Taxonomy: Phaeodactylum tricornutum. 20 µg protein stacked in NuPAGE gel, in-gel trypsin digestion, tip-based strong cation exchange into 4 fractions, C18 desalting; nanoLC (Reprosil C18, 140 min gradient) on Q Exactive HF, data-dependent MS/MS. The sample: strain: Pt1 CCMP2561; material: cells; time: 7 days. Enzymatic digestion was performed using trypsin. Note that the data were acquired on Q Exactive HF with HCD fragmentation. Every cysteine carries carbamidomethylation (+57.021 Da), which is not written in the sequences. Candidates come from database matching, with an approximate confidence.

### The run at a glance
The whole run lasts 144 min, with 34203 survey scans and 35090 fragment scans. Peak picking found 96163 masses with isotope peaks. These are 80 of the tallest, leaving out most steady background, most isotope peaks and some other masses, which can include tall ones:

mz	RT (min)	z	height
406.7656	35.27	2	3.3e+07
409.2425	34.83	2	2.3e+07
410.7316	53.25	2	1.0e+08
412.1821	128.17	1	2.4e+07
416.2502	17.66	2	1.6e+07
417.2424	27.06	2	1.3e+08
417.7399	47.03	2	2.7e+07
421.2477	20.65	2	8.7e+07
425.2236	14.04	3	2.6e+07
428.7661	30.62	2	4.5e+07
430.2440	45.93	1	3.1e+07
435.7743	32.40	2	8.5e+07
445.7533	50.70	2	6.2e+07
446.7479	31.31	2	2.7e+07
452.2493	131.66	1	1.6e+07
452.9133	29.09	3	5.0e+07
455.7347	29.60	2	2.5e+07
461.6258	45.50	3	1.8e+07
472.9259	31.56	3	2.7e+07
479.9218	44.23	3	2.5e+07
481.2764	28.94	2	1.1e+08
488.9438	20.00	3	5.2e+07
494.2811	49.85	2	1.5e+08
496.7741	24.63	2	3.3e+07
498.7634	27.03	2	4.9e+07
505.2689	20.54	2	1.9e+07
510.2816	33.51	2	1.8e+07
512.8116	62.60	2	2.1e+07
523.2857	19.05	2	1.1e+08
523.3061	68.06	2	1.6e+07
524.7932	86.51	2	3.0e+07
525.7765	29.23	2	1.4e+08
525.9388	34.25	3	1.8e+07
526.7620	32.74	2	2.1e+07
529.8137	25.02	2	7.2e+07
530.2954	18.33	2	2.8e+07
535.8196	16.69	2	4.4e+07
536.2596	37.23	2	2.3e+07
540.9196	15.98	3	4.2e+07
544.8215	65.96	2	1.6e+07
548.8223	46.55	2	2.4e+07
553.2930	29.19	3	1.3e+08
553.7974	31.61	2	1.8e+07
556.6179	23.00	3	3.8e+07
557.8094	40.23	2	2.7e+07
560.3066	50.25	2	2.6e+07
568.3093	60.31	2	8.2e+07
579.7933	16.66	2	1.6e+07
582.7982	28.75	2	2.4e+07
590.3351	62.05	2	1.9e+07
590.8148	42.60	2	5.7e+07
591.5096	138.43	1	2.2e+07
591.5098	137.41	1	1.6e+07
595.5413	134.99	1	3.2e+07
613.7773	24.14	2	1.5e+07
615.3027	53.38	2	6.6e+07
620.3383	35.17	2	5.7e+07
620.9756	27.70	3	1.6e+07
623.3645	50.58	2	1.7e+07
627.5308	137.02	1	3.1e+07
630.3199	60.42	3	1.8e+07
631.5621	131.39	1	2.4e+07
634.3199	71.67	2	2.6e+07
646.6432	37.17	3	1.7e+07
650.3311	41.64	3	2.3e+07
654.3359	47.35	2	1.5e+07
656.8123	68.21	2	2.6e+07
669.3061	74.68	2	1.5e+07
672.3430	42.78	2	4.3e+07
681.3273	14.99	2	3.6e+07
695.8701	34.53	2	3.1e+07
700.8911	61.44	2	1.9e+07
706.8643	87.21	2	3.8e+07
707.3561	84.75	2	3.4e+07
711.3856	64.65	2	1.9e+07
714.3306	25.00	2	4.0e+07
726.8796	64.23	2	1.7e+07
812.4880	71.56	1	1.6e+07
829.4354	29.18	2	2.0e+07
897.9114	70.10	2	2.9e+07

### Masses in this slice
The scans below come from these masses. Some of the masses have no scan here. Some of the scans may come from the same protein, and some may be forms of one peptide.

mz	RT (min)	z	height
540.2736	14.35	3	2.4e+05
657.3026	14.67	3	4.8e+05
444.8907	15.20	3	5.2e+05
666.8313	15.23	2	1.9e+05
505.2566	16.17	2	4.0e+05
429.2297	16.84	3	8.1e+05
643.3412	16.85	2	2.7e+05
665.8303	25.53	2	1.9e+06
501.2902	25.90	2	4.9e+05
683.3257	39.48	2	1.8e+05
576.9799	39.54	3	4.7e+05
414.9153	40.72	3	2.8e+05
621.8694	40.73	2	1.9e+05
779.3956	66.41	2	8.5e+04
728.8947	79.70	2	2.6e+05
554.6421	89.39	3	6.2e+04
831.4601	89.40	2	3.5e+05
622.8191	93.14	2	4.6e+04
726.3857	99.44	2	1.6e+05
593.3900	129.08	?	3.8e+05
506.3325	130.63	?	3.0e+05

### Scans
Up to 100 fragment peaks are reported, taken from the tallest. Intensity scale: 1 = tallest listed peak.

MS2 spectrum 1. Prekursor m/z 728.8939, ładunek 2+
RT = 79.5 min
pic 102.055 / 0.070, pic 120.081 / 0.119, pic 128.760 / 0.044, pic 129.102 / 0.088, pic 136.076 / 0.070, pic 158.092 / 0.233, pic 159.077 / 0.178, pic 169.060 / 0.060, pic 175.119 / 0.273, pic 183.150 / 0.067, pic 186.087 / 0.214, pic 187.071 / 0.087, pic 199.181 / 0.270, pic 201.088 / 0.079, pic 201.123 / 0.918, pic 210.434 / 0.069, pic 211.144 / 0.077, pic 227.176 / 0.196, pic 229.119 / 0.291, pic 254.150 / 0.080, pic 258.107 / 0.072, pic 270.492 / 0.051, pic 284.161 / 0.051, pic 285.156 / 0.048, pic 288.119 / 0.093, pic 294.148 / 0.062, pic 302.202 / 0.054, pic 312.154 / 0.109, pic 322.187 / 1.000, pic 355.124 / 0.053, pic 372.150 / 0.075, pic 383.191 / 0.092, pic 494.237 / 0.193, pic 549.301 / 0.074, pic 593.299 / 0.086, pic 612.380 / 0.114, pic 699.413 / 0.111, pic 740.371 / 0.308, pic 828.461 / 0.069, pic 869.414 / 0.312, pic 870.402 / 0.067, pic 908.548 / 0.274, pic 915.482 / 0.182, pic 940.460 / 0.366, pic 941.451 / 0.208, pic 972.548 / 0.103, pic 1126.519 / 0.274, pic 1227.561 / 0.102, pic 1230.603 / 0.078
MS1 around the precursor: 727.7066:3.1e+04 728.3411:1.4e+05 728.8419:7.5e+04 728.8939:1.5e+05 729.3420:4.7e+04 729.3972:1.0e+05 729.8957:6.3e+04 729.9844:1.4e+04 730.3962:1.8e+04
Fragment assignments:
- 175.12: y1
- 612.38: y6
- 699.41: y7
- 828.46: y8
- 915.48: y9
- 1230.60: y11
- 227.18: b2
- 158.09: y1-17
- 740.37: b6-18
- 199.18: a2
- 254.15: PVG internal
- 284.16: SPV internal
- 102.06: E immonium
Sequence: ILEWSESPVGALR
Conf.: almost certain
Protein: Deoxyribodipyrimidine photo-lyase (A0A8F7FB54)

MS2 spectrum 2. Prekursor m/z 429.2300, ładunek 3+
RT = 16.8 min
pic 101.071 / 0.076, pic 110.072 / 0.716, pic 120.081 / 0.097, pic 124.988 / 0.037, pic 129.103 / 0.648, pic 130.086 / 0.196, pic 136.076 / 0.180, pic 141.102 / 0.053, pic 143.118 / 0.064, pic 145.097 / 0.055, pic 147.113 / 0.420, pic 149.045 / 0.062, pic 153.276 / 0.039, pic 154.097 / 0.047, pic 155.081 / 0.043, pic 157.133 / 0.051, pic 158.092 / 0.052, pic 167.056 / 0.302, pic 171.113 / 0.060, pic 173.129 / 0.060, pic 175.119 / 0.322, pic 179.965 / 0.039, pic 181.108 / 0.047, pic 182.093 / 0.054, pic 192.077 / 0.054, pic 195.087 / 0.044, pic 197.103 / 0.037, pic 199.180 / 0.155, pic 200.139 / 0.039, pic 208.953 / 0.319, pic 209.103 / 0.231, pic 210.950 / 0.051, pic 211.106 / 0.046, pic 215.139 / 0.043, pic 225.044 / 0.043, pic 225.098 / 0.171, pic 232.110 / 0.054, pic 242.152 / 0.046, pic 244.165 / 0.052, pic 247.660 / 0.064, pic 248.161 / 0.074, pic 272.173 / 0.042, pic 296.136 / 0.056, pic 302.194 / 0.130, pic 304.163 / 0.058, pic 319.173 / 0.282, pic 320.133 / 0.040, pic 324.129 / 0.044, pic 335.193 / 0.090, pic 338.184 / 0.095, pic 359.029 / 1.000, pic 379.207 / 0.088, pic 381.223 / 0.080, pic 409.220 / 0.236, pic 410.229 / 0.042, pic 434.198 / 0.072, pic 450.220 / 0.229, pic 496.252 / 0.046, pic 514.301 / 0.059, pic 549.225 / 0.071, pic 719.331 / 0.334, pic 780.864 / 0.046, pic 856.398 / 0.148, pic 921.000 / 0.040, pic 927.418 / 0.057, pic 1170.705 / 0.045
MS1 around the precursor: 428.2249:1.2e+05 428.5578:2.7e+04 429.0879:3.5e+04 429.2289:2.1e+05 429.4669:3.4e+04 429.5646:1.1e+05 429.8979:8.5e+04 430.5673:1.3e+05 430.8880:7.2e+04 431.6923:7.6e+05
Fragment assignments:
- 147.11: y1
- 248.16: y2
- 335.19: y3
- 450.22: y4
- 338.18: b3
- 409.22: b4
- 129.10: y1-18
- 130.09: y1-17
- 173.13: a2
- 381.22: a4
- 296.14: SHA internal
- 110.07: H immonium
Sequence: LSHAISNLDSTK
Conf.: almost certain
Protein: NADP-dependent oxidoreductase domain-containing protein (PHATRDRAFT_44546, B7FUG6)

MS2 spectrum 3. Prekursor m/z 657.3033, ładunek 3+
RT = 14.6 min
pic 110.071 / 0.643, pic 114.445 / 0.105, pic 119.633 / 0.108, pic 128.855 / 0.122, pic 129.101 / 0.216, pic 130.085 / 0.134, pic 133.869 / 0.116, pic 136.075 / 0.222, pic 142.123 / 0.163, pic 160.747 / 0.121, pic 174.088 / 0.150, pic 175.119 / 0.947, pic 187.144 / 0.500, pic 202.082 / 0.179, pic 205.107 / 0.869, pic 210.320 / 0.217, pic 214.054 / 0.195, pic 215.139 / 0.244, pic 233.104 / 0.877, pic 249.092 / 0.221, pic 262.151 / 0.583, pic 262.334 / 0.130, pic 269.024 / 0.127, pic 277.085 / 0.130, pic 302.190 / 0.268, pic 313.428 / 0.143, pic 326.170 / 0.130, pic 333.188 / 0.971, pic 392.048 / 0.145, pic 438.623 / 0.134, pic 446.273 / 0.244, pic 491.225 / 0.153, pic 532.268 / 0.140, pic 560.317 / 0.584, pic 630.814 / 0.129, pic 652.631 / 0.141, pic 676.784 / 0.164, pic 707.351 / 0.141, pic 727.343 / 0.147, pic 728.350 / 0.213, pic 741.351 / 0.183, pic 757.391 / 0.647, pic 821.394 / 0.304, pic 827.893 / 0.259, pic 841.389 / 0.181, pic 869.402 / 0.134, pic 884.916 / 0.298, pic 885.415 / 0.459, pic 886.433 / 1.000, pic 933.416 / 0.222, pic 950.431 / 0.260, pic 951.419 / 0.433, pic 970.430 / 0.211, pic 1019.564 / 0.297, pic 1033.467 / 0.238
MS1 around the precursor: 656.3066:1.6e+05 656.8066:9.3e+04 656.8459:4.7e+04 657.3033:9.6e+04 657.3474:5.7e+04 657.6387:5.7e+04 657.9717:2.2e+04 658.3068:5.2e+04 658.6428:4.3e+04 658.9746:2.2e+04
Fragment assignments:
- 175.12: y1
- 727.34: y6
- 885.42: y8
- 827.89: y15^2+
- 884.92: y16^2+
- 202.08: b2
- 174.09: a2
- 136.08: Y immonium
Sequence: NSNSSNRPLDSASTNSYR
Conf.: highly likely
Protein: Uncharacterized protein (PHATRDRAFT_48485, B7G7B1)

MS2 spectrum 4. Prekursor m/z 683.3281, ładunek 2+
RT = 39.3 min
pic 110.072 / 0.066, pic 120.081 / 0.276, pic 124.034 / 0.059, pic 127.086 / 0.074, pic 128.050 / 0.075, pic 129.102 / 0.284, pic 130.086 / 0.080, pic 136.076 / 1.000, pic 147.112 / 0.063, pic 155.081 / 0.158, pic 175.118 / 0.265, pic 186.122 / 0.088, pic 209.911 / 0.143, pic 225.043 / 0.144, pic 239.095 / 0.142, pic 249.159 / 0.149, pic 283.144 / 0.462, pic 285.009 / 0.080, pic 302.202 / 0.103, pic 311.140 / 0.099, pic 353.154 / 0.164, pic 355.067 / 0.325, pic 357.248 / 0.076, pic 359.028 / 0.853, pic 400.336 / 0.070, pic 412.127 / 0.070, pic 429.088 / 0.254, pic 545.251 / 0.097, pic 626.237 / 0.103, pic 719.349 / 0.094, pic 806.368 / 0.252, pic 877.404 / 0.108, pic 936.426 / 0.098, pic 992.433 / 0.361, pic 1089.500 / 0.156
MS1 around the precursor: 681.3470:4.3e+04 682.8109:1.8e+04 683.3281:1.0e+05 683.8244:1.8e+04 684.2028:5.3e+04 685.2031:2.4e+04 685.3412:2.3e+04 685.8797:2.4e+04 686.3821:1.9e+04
Fragment assignments:
- 175.12: y1
- 719.35: y5
- 806.37: y6
- 992.43: y8
- 1089.50: y9
- 545.25: y9^2+
- 877.40: b8
- 249.16: a2
- 136.08: Y immonium
Sequence: YLPGESTEQWR
Conf.: almost certain
Protein: Uncharacterized protein (PTTT1_LOCUS7820, A0A8J9SZT2)

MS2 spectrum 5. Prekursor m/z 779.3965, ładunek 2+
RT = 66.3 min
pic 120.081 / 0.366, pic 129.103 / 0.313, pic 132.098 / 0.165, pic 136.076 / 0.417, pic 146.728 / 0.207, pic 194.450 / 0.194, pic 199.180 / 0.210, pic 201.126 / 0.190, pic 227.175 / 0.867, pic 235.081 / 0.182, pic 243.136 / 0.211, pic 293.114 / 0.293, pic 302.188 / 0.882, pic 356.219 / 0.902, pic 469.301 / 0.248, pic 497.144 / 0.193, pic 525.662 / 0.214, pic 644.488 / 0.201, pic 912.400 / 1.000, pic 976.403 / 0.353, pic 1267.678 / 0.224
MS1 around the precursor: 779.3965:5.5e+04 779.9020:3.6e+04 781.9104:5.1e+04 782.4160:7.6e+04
Fragment assignments:
- 976.40: y8
- 227.18: b2
- 356.22: b3
- 469.30: b4
- 912.40: y8-64
- 199.18: a2
Sequence: LLEIIPDDTPM[Oxidation]ER
Conf.: highly likely
Protein: Plastid division protein FtsZ (PHATRDRAFT_56243, B7GDG0)

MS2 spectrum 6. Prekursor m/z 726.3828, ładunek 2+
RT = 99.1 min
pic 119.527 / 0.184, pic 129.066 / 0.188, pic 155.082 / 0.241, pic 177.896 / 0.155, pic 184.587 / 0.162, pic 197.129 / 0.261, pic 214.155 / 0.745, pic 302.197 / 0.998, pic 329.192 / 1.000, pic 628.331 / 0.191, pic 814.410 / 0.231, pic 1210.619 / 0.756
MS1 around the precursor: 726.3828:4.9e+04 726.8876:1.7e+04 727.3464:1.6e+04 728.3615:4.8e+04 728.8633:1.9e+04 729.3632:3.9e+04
Fragment assignments:
- 329.19: y3
- 628.33: y6
- 814.41: y7
- 1210.62: y11
- 214.16: a2
- 155.08: PG internal
Sequence: QIPGLEWLADGPR
Conf.: highly likely
Protein: Arginase (PTTT1_LOCUS21982, A0A8J9S5Z0)

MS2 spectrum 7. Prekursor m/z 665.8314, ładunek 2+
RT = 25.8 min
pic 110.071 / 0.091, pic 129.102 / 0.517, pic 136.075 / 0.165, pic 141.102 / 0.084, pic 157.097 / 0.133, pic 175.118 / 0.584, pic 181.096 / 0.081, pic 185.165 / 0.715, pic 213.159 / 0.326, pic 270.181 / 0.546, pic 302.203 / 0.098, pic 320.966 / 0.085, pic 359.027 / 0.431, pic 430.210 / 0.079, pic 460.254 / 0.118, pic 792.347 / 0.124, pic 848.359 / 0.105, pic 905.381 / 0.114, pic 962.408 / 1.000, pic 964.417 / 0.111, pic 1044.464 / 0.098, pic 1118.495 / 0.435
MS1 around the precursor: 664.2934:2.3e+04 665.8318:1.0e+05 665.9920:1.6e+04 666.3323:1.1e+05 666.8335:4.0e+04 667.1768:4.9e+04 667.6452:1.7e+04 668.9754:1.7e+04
Fragment assignments:
- 175.12: y1
- 460.25: y4
- 848.36: y8
- 905.38: y9
- 962.41: y10
- 1118.50: y12
- 213.16: b2
- 270.18: b3
- 185.17: a2
- 129.10: GV-28 internal
- 157.10: GV internal
Sequence: VIGVGGGGCNAVDR
Conf.: about even
Next best: VLGVGGGGCNAVDR, about even
These differ only by I and L, which have the same mass.
Protein: Plastid division protein FtsZ (PHATRDRAFT_56243, B7GDG0)

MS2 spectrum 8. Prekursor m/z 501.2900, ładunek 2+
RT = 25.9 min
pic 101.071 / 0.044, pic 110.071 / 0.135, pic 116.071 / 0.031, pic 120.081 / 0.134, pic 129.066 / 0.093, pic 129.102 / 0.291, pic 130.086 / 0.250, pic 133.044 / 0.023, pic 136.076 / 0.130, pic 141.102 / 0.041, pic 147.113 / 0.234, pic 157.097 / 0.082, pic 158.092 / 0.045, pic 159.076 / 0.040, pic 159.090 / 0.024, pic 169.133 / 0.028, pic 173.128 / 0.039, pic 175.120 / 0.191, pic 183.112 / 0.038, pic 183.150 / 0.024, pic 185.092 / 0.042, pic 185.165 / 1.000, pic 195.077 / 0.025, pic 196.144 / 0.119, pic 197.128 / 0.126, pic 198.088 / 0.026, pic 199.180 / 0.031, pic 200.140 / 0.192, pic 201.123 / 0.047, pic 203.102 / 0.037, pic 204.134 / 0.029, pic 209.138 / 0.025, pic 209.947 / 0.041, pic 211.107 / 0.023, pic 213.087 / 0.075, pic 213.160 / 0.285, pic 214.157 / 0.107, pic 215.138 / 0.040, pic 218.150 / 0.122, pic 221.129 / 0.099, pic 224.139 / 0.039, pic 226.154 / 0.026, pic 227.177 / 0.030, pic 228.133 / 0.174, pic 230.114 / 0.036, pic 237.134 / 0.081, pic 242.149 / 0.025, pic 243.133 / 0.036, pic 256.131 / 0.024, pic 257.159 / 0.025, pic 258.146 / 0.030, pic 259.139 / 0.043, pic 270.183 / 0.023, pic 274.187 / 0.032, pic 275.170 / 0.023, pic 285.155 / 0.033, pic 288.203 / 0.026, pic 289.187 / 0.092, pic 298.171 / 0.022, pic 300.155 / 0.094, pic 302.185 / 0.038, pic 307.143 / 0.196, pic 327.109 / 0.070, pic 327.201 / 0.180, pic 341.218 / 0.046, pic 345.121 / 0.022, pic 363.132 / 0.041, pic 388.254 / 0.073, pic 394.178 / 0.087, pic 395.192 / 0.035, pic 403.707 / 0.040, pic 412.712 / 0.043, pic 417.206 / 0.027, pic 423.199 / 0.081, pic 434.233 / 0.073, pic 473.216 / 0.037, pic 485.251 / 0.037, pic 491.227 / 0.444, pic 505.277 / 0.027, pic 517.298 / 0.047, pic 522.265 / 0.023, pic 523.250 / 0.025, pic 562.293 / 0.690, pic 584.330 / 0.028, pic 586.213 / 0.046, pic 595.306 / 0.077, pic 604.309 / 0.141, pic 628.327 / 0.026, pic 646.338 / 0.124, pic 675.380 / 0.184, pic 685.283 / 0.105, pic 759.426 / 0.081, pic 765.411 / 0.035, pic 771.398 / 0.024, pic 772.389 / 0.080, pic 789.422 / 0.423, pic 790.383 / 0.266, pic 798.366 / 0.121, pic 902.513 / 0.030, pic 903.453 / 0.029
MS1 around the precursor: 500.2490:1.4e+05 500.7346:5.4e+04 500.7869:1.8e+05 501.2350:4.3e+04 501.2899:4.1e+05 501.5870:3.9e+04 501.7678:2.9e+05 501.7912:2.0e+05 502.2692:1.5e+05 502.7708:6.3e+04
Fragment assignments:
- 175.12: y1
- 434.23: y4
- 505.28: y5
- 562.29: y6
- 675.38: y7
- 789.42: y8
- 902.51: y9
- 213.16: b2
- 327.20: b3
- 158.09: y1-17
- 259.14: y2-17
- 417.21: y4-17
- 771.40: y8-18
- 772.39: y8-17
- 185.17: a2
- 230.11: ASA internal
- 242.15: IGA internal
- 285.16: NIG internal
- 341.22: LNI internal
Sequence: VLNIGASATR
Conf.: almost certain
Protein: Plastid division protein FtsZ (PHATRDRAFT_56243, B7GDG0)

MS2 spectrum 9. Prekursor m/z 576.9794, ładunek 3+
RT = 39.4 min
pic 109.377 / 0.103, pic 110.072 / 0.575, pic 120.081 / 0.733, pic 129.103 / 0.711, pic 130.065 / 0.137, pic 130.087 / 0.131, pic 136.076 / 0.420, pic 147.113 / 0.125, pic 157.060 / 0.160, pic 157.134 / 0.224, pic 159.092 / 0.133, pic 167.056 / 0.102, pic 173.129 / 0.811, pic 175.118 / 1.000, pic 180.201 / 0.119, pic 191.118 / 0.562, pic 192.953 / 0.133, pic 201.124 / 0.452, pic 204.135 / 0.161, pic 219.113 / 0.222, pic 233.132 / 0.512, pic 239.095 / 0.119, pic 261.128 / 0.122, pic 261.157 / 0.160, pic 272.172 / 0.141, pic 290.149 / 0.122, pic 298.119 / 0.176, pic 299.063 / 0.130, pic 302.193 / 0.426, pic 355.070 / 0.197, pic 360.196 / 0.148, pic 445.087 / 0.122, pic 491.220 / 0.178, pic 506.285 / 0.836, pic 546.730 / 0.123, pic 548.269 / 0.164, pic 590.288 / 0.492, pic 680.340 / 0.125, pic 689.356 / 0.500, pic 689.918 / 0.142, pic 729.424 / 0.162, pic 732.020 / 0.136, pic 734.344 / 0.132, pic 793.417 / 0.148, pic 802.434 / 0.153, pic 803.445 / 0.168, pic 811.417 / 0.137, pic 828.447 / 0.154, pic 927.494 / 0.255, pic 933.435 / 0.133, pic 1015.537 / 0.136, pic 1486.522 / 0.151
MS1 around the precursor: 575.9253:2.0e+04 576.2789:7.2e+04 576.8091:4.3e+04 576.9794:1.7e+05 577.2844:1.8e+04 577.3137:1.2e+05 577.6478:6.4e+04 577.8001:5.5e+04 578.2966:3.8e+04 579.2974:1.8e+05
Fragment assignments:
- 175.12: y1
- 491.22: y4
- 590.29: y5
- 689.36: y6
- 802.43: y7
- 927.49: b8
- 191.12: b3-18^2+
Sequence: LRENVDTVIVVSNDR
Conf.: highly likely
Protein: Plastid division protein FtsZ (PHATRDRAFT_56243, B7GDG0)

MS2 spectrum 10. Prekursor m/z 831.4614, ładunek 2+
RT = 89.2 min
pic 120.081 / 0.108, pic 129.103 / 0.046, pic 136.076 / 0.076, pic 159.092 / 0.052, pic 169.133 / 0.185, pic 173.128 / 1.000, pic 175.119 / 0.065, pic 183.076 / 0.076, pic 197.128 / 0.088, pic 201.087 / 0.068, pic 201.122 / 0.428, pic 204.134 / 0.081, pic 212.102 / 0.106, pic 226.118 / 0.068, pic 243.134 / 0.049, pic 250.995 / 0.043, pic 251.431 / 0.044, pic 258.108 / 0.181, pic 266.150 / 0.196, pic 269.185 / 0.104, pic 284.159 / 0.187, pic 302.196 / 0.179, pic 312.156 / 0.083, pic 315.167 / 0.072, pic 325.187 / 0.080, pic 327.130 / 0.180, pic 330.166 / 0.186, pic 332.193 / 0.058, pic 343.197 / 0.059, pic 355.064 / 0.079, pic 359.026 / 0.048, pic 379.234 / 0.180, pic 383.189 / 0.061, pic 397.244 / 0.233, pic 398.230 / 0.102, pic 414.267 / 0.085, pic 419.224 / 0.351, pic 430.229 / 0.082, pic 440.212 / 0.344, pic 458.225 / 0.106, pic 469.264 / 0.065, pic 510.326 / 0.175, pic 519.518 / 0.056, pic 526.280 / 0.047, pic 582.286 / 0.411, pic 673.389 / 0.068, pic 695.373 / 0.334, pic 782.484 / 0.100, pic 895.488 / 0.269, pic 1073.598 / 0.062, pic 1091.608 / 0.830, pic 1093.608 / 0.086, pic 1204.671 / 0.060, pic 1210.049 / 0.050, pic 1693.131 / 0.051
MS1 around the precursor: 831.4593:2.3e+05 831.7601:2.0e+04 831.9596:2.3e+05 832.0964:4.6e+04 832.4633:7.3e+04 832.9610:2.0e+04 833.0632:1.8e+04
Fragment assignments:
- 204.13: y2
- 332.19: y3
- 419.22: y4
- 582.29: y5
- 695.37: y6
- 895.49: y8
- 1091.61: y10
- 201.12: b2
- 330.17: b3
- 458.23: b5
- 129.10: y1-18
- 315.17: y3-17
- 1073.60: y10-18
- 312.16: b3-18
- 383.19: b4-18
- 440.21: b5-18
- 173.13: a2
- 430.23: a5
- 169.13: PV-28 internal
- 183.08: EA-18 internal
- 197.13: PV internal
- 201.09: EA internal
- 243.13: IE internal
- 258.11: EAG internal
- 266.15: PVS-18 internal
- 284.16: PVS internal
- 397.24: LPVS internal
- 510.33: PVSIL internal
- 673.39: PVSILY internal
- 136.08: Y immonium
Sequence: SIEAGLPVSILYSQGK
Conf.: almost certain
Protein: Uncharacterized protein (PTTT1_LOCUS7820, A0A8J9SZT2)

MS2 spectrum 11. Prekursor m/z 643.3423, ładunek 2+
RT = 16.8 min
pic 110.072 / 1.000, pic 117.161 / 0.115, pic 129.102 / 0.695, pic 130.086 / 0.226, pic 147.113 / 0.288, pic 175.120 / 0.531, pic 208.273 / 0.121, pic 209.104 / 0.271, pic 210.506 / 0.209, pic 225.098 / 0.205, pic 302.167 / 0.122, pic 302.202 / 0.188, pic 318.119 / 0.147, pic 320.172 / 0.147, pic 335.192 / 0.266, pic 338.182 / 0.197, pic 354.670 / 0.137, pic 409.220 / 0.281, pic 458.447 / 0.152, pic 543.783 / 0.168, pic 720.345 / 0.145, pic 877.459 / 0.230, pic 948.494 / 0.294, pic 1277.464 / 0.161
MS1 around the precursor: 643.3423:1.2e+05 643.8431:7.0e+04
Same neutral mass as scan 2, in a different charge state and at about the same time. Shared peaks include scan 2's b3, b4, y1 and y3.
Fragment assignments:
- 147.11: y1
- 335.19: y3
- 877.46: y8
- 948.49: y9
- 338.18: b3
- 409.22: b4
- 129.10: y1-18
- 130.09: y1-17
- 320.17: b3-18
- 209.10: HA internal
- 225.10: SH internal
- 110.07: H immonium
Sequence: LSHAISNLDSTK
Conf.: highly likely
Protein: NADP-dependent oxidoreductase domain-containing protein (PHATRDRAFT_44546, B7FUG6)

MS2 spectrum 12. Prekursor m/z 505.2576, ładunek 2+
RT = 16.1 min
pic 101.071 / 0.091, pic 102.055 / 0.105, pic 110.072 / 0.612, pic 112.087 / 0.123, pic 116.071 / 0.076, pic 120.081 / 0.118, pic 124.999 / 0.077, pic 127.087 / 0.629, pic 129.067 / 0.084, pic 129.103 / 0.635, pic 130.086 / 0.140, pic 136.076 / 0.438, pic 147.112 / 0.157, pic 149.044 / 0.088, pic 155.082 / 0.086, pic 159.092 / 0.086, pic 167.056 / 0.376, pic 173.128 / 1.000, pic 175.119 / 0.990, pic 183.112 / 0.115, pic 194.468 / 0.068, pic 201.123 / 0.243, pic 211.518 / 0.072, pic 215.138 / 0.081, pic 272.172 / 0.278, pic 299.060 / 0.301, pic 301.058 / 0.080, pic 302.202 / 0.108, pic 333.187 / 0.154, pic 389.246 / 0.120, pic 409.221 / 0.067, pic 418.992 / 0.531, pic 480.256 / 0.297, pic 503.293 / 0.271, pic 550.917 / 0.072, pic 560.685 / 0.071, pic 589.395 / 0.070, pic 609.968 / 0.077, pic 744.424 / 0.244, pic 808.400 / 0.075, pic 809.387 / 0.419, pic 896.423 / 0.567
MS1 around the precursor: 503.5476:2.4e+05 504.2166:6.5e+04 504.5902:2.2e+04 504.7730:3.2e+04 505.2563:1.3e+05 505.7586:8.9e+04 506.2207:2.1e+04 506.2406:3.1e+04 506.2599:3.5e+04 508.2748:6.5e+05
Fragment assignments:
- 175.12: y1
- 333.19: y3
- 480.26: y4
- 809.39: y7
- 896.42: y8
- 201.12: b2
- 183.11: b2-18
- 173.13: a2
- 101.07: Q immonium
- 112.09: R-17 immonium
- 120.08: F immonium
Sequence: ISSNQFASR
Conf.: almost certain
Protein: Small ribosomal subunit protein mS35 mitochondrial conserved domain-containing protein (PTTT1_LOCUS47649, A0A8J9T5H3)

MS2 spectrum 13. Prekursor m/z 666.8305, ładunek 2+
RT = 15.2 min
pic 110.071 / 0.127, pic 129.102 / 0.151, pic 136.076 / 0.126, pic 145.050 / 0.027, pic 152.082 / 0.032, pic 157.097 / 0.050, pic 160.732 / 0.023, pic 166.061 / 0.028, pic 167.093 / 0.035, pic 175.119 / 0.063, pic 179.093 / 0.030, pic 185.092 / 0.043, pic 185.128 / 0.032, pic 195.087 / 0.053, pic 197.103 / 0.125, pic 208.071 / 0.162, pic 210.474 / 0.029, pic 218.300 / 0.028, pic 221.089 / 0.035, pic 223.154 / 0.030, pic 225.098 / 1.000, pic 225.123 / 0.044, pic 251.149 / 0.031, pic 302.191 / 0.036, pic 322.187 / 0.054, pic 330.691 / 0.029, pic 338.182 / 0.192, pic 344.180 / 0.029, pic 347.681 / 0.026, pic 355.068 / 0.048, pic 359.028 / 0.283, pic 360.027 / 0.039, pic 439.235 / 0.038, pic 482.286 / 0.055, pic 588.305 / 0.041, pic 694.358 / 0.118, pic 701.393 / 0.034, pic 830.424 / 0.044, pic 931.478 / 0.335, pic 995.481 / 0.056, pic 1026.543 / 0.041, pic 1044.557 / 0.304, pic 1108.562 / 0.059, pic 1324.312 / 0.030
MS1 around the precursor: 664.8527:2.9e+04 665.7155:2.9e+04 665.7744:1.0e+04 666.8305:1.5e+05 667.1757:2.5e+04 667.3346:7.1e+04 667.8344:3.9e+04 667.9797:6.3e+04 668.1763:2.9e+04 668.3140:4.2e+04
Fragment assignments:
- 175.12: y1
- 995.48: y8
- 1108.56: y9
- 225.10: b2
- 338.18: b3
- 588.31: y5-64
- 701.39: y6-64
- 931.48: y8-64
- 197.10: a2
- 344.18: LTE internal
- 110.07: H immonium
Sequence: SHLTEIM[Oxidation]QTTR
Conf.: highly likely
Protein: Uncharacterized protein (PTTT1_LOCUS7820, A0A8J9SZT2)

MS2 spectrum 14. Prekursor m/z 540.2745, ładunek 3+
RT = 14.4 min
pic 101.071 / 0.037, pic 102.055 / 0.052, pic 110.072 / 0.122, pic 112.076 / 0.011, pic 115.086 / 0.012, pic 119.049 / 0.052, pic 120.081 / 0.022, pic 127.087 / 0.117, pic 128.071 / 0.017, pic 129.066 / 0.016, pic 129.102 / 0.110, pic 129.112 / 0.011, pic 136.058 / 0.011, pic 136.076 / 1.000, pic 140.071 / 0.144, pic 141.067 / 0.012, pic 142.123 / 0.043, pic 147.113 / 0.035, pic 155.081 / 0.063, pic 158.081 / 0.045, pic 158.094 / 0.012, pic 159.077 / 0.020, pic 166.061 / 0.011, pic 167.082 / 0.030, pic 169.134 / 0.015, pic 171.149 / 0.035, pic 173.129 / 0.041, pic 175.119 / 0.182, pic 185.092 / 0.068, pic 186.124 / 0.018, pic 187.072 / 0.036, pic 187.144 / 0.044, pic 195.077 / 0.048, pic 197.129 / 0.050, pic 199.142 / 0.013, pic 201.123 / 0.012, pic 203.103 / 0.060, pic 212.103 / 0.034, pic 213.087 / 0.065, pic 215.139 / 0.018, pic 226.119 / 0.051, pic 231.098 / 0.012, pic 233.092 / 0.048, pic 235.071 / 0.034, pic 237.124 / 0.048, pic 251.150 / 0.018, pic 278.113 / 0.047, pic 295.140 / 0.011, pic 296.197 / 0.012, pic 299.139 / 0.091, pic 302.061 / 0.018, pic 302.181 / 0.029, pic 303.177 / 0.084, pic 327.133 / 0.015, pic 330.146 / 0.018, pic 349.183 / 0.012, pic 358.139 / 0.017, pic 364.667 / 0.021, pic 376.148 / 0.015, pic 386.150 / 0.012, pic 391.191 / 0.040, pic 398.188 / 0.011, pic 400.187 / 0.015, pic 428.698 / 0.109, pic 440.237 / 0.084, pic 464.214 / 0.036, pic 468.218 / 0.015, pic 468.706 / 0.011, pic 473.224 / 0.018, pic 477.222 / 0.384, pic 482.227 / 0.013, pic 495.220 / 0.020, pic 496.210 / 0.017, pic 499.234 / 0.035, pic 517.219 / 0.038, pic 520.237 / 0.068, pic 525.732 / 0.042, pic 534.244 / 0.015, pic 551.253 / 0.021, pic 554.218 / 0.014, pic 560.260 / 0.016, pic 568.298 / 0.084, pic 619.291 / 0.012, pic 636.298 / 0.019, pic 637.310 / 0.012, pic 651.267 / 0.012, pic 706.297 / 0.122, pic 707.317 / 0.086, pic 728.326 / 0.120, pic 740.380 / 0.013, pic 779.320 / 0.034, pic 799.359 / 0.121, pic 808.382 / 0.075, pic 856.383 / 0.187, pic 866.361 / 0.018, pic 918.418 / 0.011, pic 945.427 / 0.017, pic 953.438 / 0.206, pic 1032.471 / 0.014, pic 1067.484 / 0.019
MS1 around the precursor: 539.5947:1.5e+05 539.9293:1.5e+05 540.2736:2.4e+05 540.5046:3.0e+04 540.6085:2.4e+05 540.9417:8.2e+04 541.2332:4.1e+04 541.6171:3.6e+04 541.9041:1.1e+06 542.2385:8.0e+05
Fragment assignments:
- 175.12: y1
- 391.19: y3
- 636.30: y6
- 808.38: y8
- 945.43: y9
- 473.22: y9^2+
- 1032.47: y10
- 560.26: y11^2+
- 215.14: b2
- 158.09: y1-17
- 464.21: y9-18^2+
- 551.25: y11-18^2+
- 197.13: b2-18
- 296.20: b3-18
- 187.14: a2
- 110.07: H immonium
Sequence: LTVVSSSHTASTGTDR
Conf.: highly likely
Protein: Oxidoreductase (PTTT1_LOCUS22803, A0A8J9T391)

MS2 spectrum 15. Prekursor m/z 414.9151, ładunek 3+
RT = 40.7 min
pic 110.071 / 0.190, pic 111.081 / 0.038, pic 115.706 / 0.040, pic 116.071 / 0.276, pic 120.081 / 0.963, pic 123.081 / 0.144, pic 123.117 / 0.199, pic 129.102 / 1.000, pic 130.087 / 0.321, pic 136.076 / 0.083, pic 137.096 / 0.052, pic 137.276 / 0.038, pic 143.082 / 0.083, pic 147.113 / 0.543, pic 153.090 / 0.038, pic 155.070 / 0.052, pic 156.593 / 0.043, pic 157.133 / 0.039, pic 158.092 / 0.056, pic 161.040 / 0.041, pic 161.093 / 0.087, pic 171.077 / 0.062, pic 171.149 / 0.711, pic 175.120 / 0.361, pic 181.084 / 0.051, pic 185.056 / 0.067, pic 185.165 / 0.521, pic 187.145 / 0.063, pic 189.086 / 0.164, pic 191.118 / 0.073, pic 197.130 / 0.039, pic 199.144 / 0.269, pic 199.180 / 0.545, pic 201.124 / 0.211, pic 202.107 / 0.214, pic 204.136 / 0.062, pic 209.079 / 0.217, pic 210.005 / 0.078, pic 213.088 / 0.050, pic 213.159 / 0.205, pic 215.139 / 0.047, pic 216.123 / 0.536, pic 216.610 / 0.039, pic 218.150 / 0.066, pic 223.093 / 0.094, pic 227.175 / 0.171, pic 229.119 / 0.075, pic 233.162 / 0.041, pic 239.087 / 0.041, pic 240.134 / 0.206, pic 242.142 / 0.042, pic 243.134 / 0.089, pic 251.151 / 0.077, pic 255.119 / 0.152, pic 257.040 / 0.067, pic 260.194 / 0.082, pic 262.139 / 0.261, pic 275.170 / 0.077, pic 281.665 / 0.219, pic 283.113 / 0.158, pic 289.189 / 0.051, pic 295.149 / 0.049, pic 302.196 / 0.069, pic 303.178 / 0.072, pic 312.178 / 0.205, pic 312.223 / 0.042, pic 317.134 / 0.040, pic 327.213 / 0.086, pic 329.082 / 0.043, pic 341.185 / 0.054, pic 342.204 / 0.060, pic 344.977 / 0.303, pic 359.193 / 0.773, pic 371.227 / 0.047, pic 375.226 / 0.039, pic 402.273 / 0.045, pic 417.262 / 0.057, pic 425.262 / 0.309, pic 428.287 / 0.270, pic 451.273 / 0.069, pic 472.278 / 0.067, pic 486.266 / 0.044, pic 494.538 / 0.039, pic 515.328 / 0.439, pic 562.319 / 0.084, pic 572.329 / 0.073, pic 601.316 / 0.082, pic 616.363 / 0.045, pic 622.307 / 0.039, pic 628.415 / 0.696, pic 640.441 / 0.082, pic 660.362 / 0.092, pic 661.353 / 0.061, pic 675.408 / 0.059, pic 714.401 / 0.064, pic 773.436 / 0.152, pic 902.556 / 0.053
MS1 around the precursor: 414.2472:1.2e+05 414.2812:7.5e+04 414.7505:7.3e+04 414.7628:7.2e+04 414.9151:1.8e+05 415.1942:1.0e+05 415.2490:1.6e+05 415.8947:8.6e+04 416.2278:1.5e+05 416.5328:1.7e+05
Fragment assignments:
- 147.11: y1
- 218.15: y2
- 289.19: y3
- 402.27: y4
- 660.36: y6
- 773.44: y7
- 451.27: y8^2+
- 213.16: b2
- 342.20: b3
- 129.10: y1-18
- 130.09: y1-17
- 201.12: y2-17
- 185.17: a2
Sequence: IVEKLEELAAK
Conf.: highly likely
Protein: NADP-dependent oxidoreductase domain-containing protein (PHATRDRAFT_44546, B7FUG6)

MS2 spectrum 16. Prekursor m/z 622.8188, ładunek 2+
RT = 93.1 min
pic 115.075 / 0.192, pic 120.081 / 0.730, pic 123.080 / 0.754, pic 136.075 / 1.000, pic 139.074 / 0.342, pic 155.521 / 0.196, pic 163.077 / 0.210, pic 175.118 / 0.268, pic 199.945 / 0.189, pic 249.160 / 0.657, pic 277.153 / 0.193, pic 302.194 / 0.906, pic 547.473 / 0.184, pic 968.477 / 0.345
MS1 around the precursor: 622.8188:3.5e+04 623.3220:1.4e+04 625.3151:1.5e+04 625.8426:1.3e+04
Fragment assignments:
- 175.12: y1
- 968.48: y8
- 277.15: b2
- 249.16: a2
- 120.08: F immonium
- 136.08: Y immonium
Sequence: YLFLGDFVDR
Conf.: less likely
Protein: Serine/threonine-protein phosphatase (PTTT1_LOCUS15624, A0A8J9X2Q0), if the peptide is right

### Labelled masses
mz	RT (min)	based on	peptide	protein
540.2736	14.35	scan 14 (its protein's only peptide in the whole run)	LTVVSSSHTASTGTDR	Oxidoreductase (A0A8J9T391) (rests on one peptide)
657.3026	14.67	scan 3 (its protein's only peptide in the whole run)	NSNSSNRPLDSASTNSYR	Uncharacterized protein (B7G7B1) (rests on one peptide)
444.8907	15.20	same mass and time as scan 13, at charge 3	SHLTEIM[Oxidation]QTTR	Uncharacterized protein (A0A8J9SZT2)
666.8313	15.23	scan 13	SHLTEIM[Oxidation]QTTR	Uncharacterized protein (A0A8J9SZT2)
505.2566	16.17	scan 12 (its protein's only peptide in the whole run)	ISSNQFASR	Small ribosomal subunit protein mS35 mitochondrial conserved domain-containing protein (A0A8J9T5H3) (rests on one peptide)
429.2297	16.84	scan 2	LSHAISNLDSTK	NADP-dependent oxidoreductase domain-containing protein (B7FUG6)
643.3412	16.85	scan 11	LSHAISNLDSTK	NADP-dependent oxidoreductase domain-containing protein (B7FUG6)
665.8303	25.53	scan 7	VIGVGGGGCNAVDR (I or L uncertain)	Plastid division protein FtsZ (B7GDG0)
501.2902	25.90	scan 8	VLNIGASATR	Plastid division protein FtsZ (B7GDG0)
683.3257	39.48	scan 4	YLPGESTEQWR	Uncharacterized protein (A0A8J9SZT2)
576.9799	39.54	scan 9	LRENVDTVIVVSNDR	Plastid division protein FtsZ (B7GDG0)
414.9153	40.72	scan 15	IVEKLEELAAK	NADP-dependent oxidoreductase domain-containing protein (B7FUG6)
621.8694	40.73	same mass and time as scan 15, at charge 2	IVEKLEELAAK	NADP-dependent oxidoreductase domain-containing protein (B7FUG6)
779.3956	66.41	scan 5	LLEIIPDDTPM[Oxidation]ER	Plastid division protein FtsZ (B7GDG0)
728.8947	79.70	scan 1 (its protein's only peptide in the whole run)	ILEWSESPVGALR	Deoxyribodipyrimidine photo-lyase (A0A8F7FB54) (rests on one peptide)
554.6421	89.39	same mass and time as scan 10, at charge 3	SIEAGLPVSILYSQGK	Uncharacterized protein (A0A8J9SZT2)
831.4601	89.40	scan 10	SIEAGLPVSILYSQGK	Uncharacterized protein (A0A8J9SZT2)
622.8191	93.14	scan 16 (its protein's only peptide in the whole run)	YLFLGDFVDR (only a guess)	Serine/threonine-protein phosphatase (A0A8J9X2Q0), if the peptide is right (rests on one peptide)
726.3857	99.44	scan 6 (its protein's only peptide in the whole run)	QIPGLEWLADGPR	Arginase (A0A8J9S5Z0) (rests on one peptide)
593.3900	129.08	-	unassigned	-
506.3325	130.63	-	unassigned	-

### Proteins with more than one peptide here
- Scans 2, 11 and 15: 2 peptides of NADP-dependent oxidoreductase domain-containing protein (PHATRDRAFT_44546, B7FUG6). These scans cover residues 226-236 and 269-280 of its 316 residues.
- Scans 4, 10 and 13: 3 peptides of Uncharacterized protein (PTTT1_LOCUS7820, A0A8J9SZT2). These scans cover residues 30-56 and 112-122 of its 190 residues.
- Scans 5, 7, 8 and 9: 4 peptides of Plastid division protein FtsZ (PHATRDRAFT_56243, B7GDG0). These scans cover residues 87-100, 131-140 and 227-254 of its 471 residues.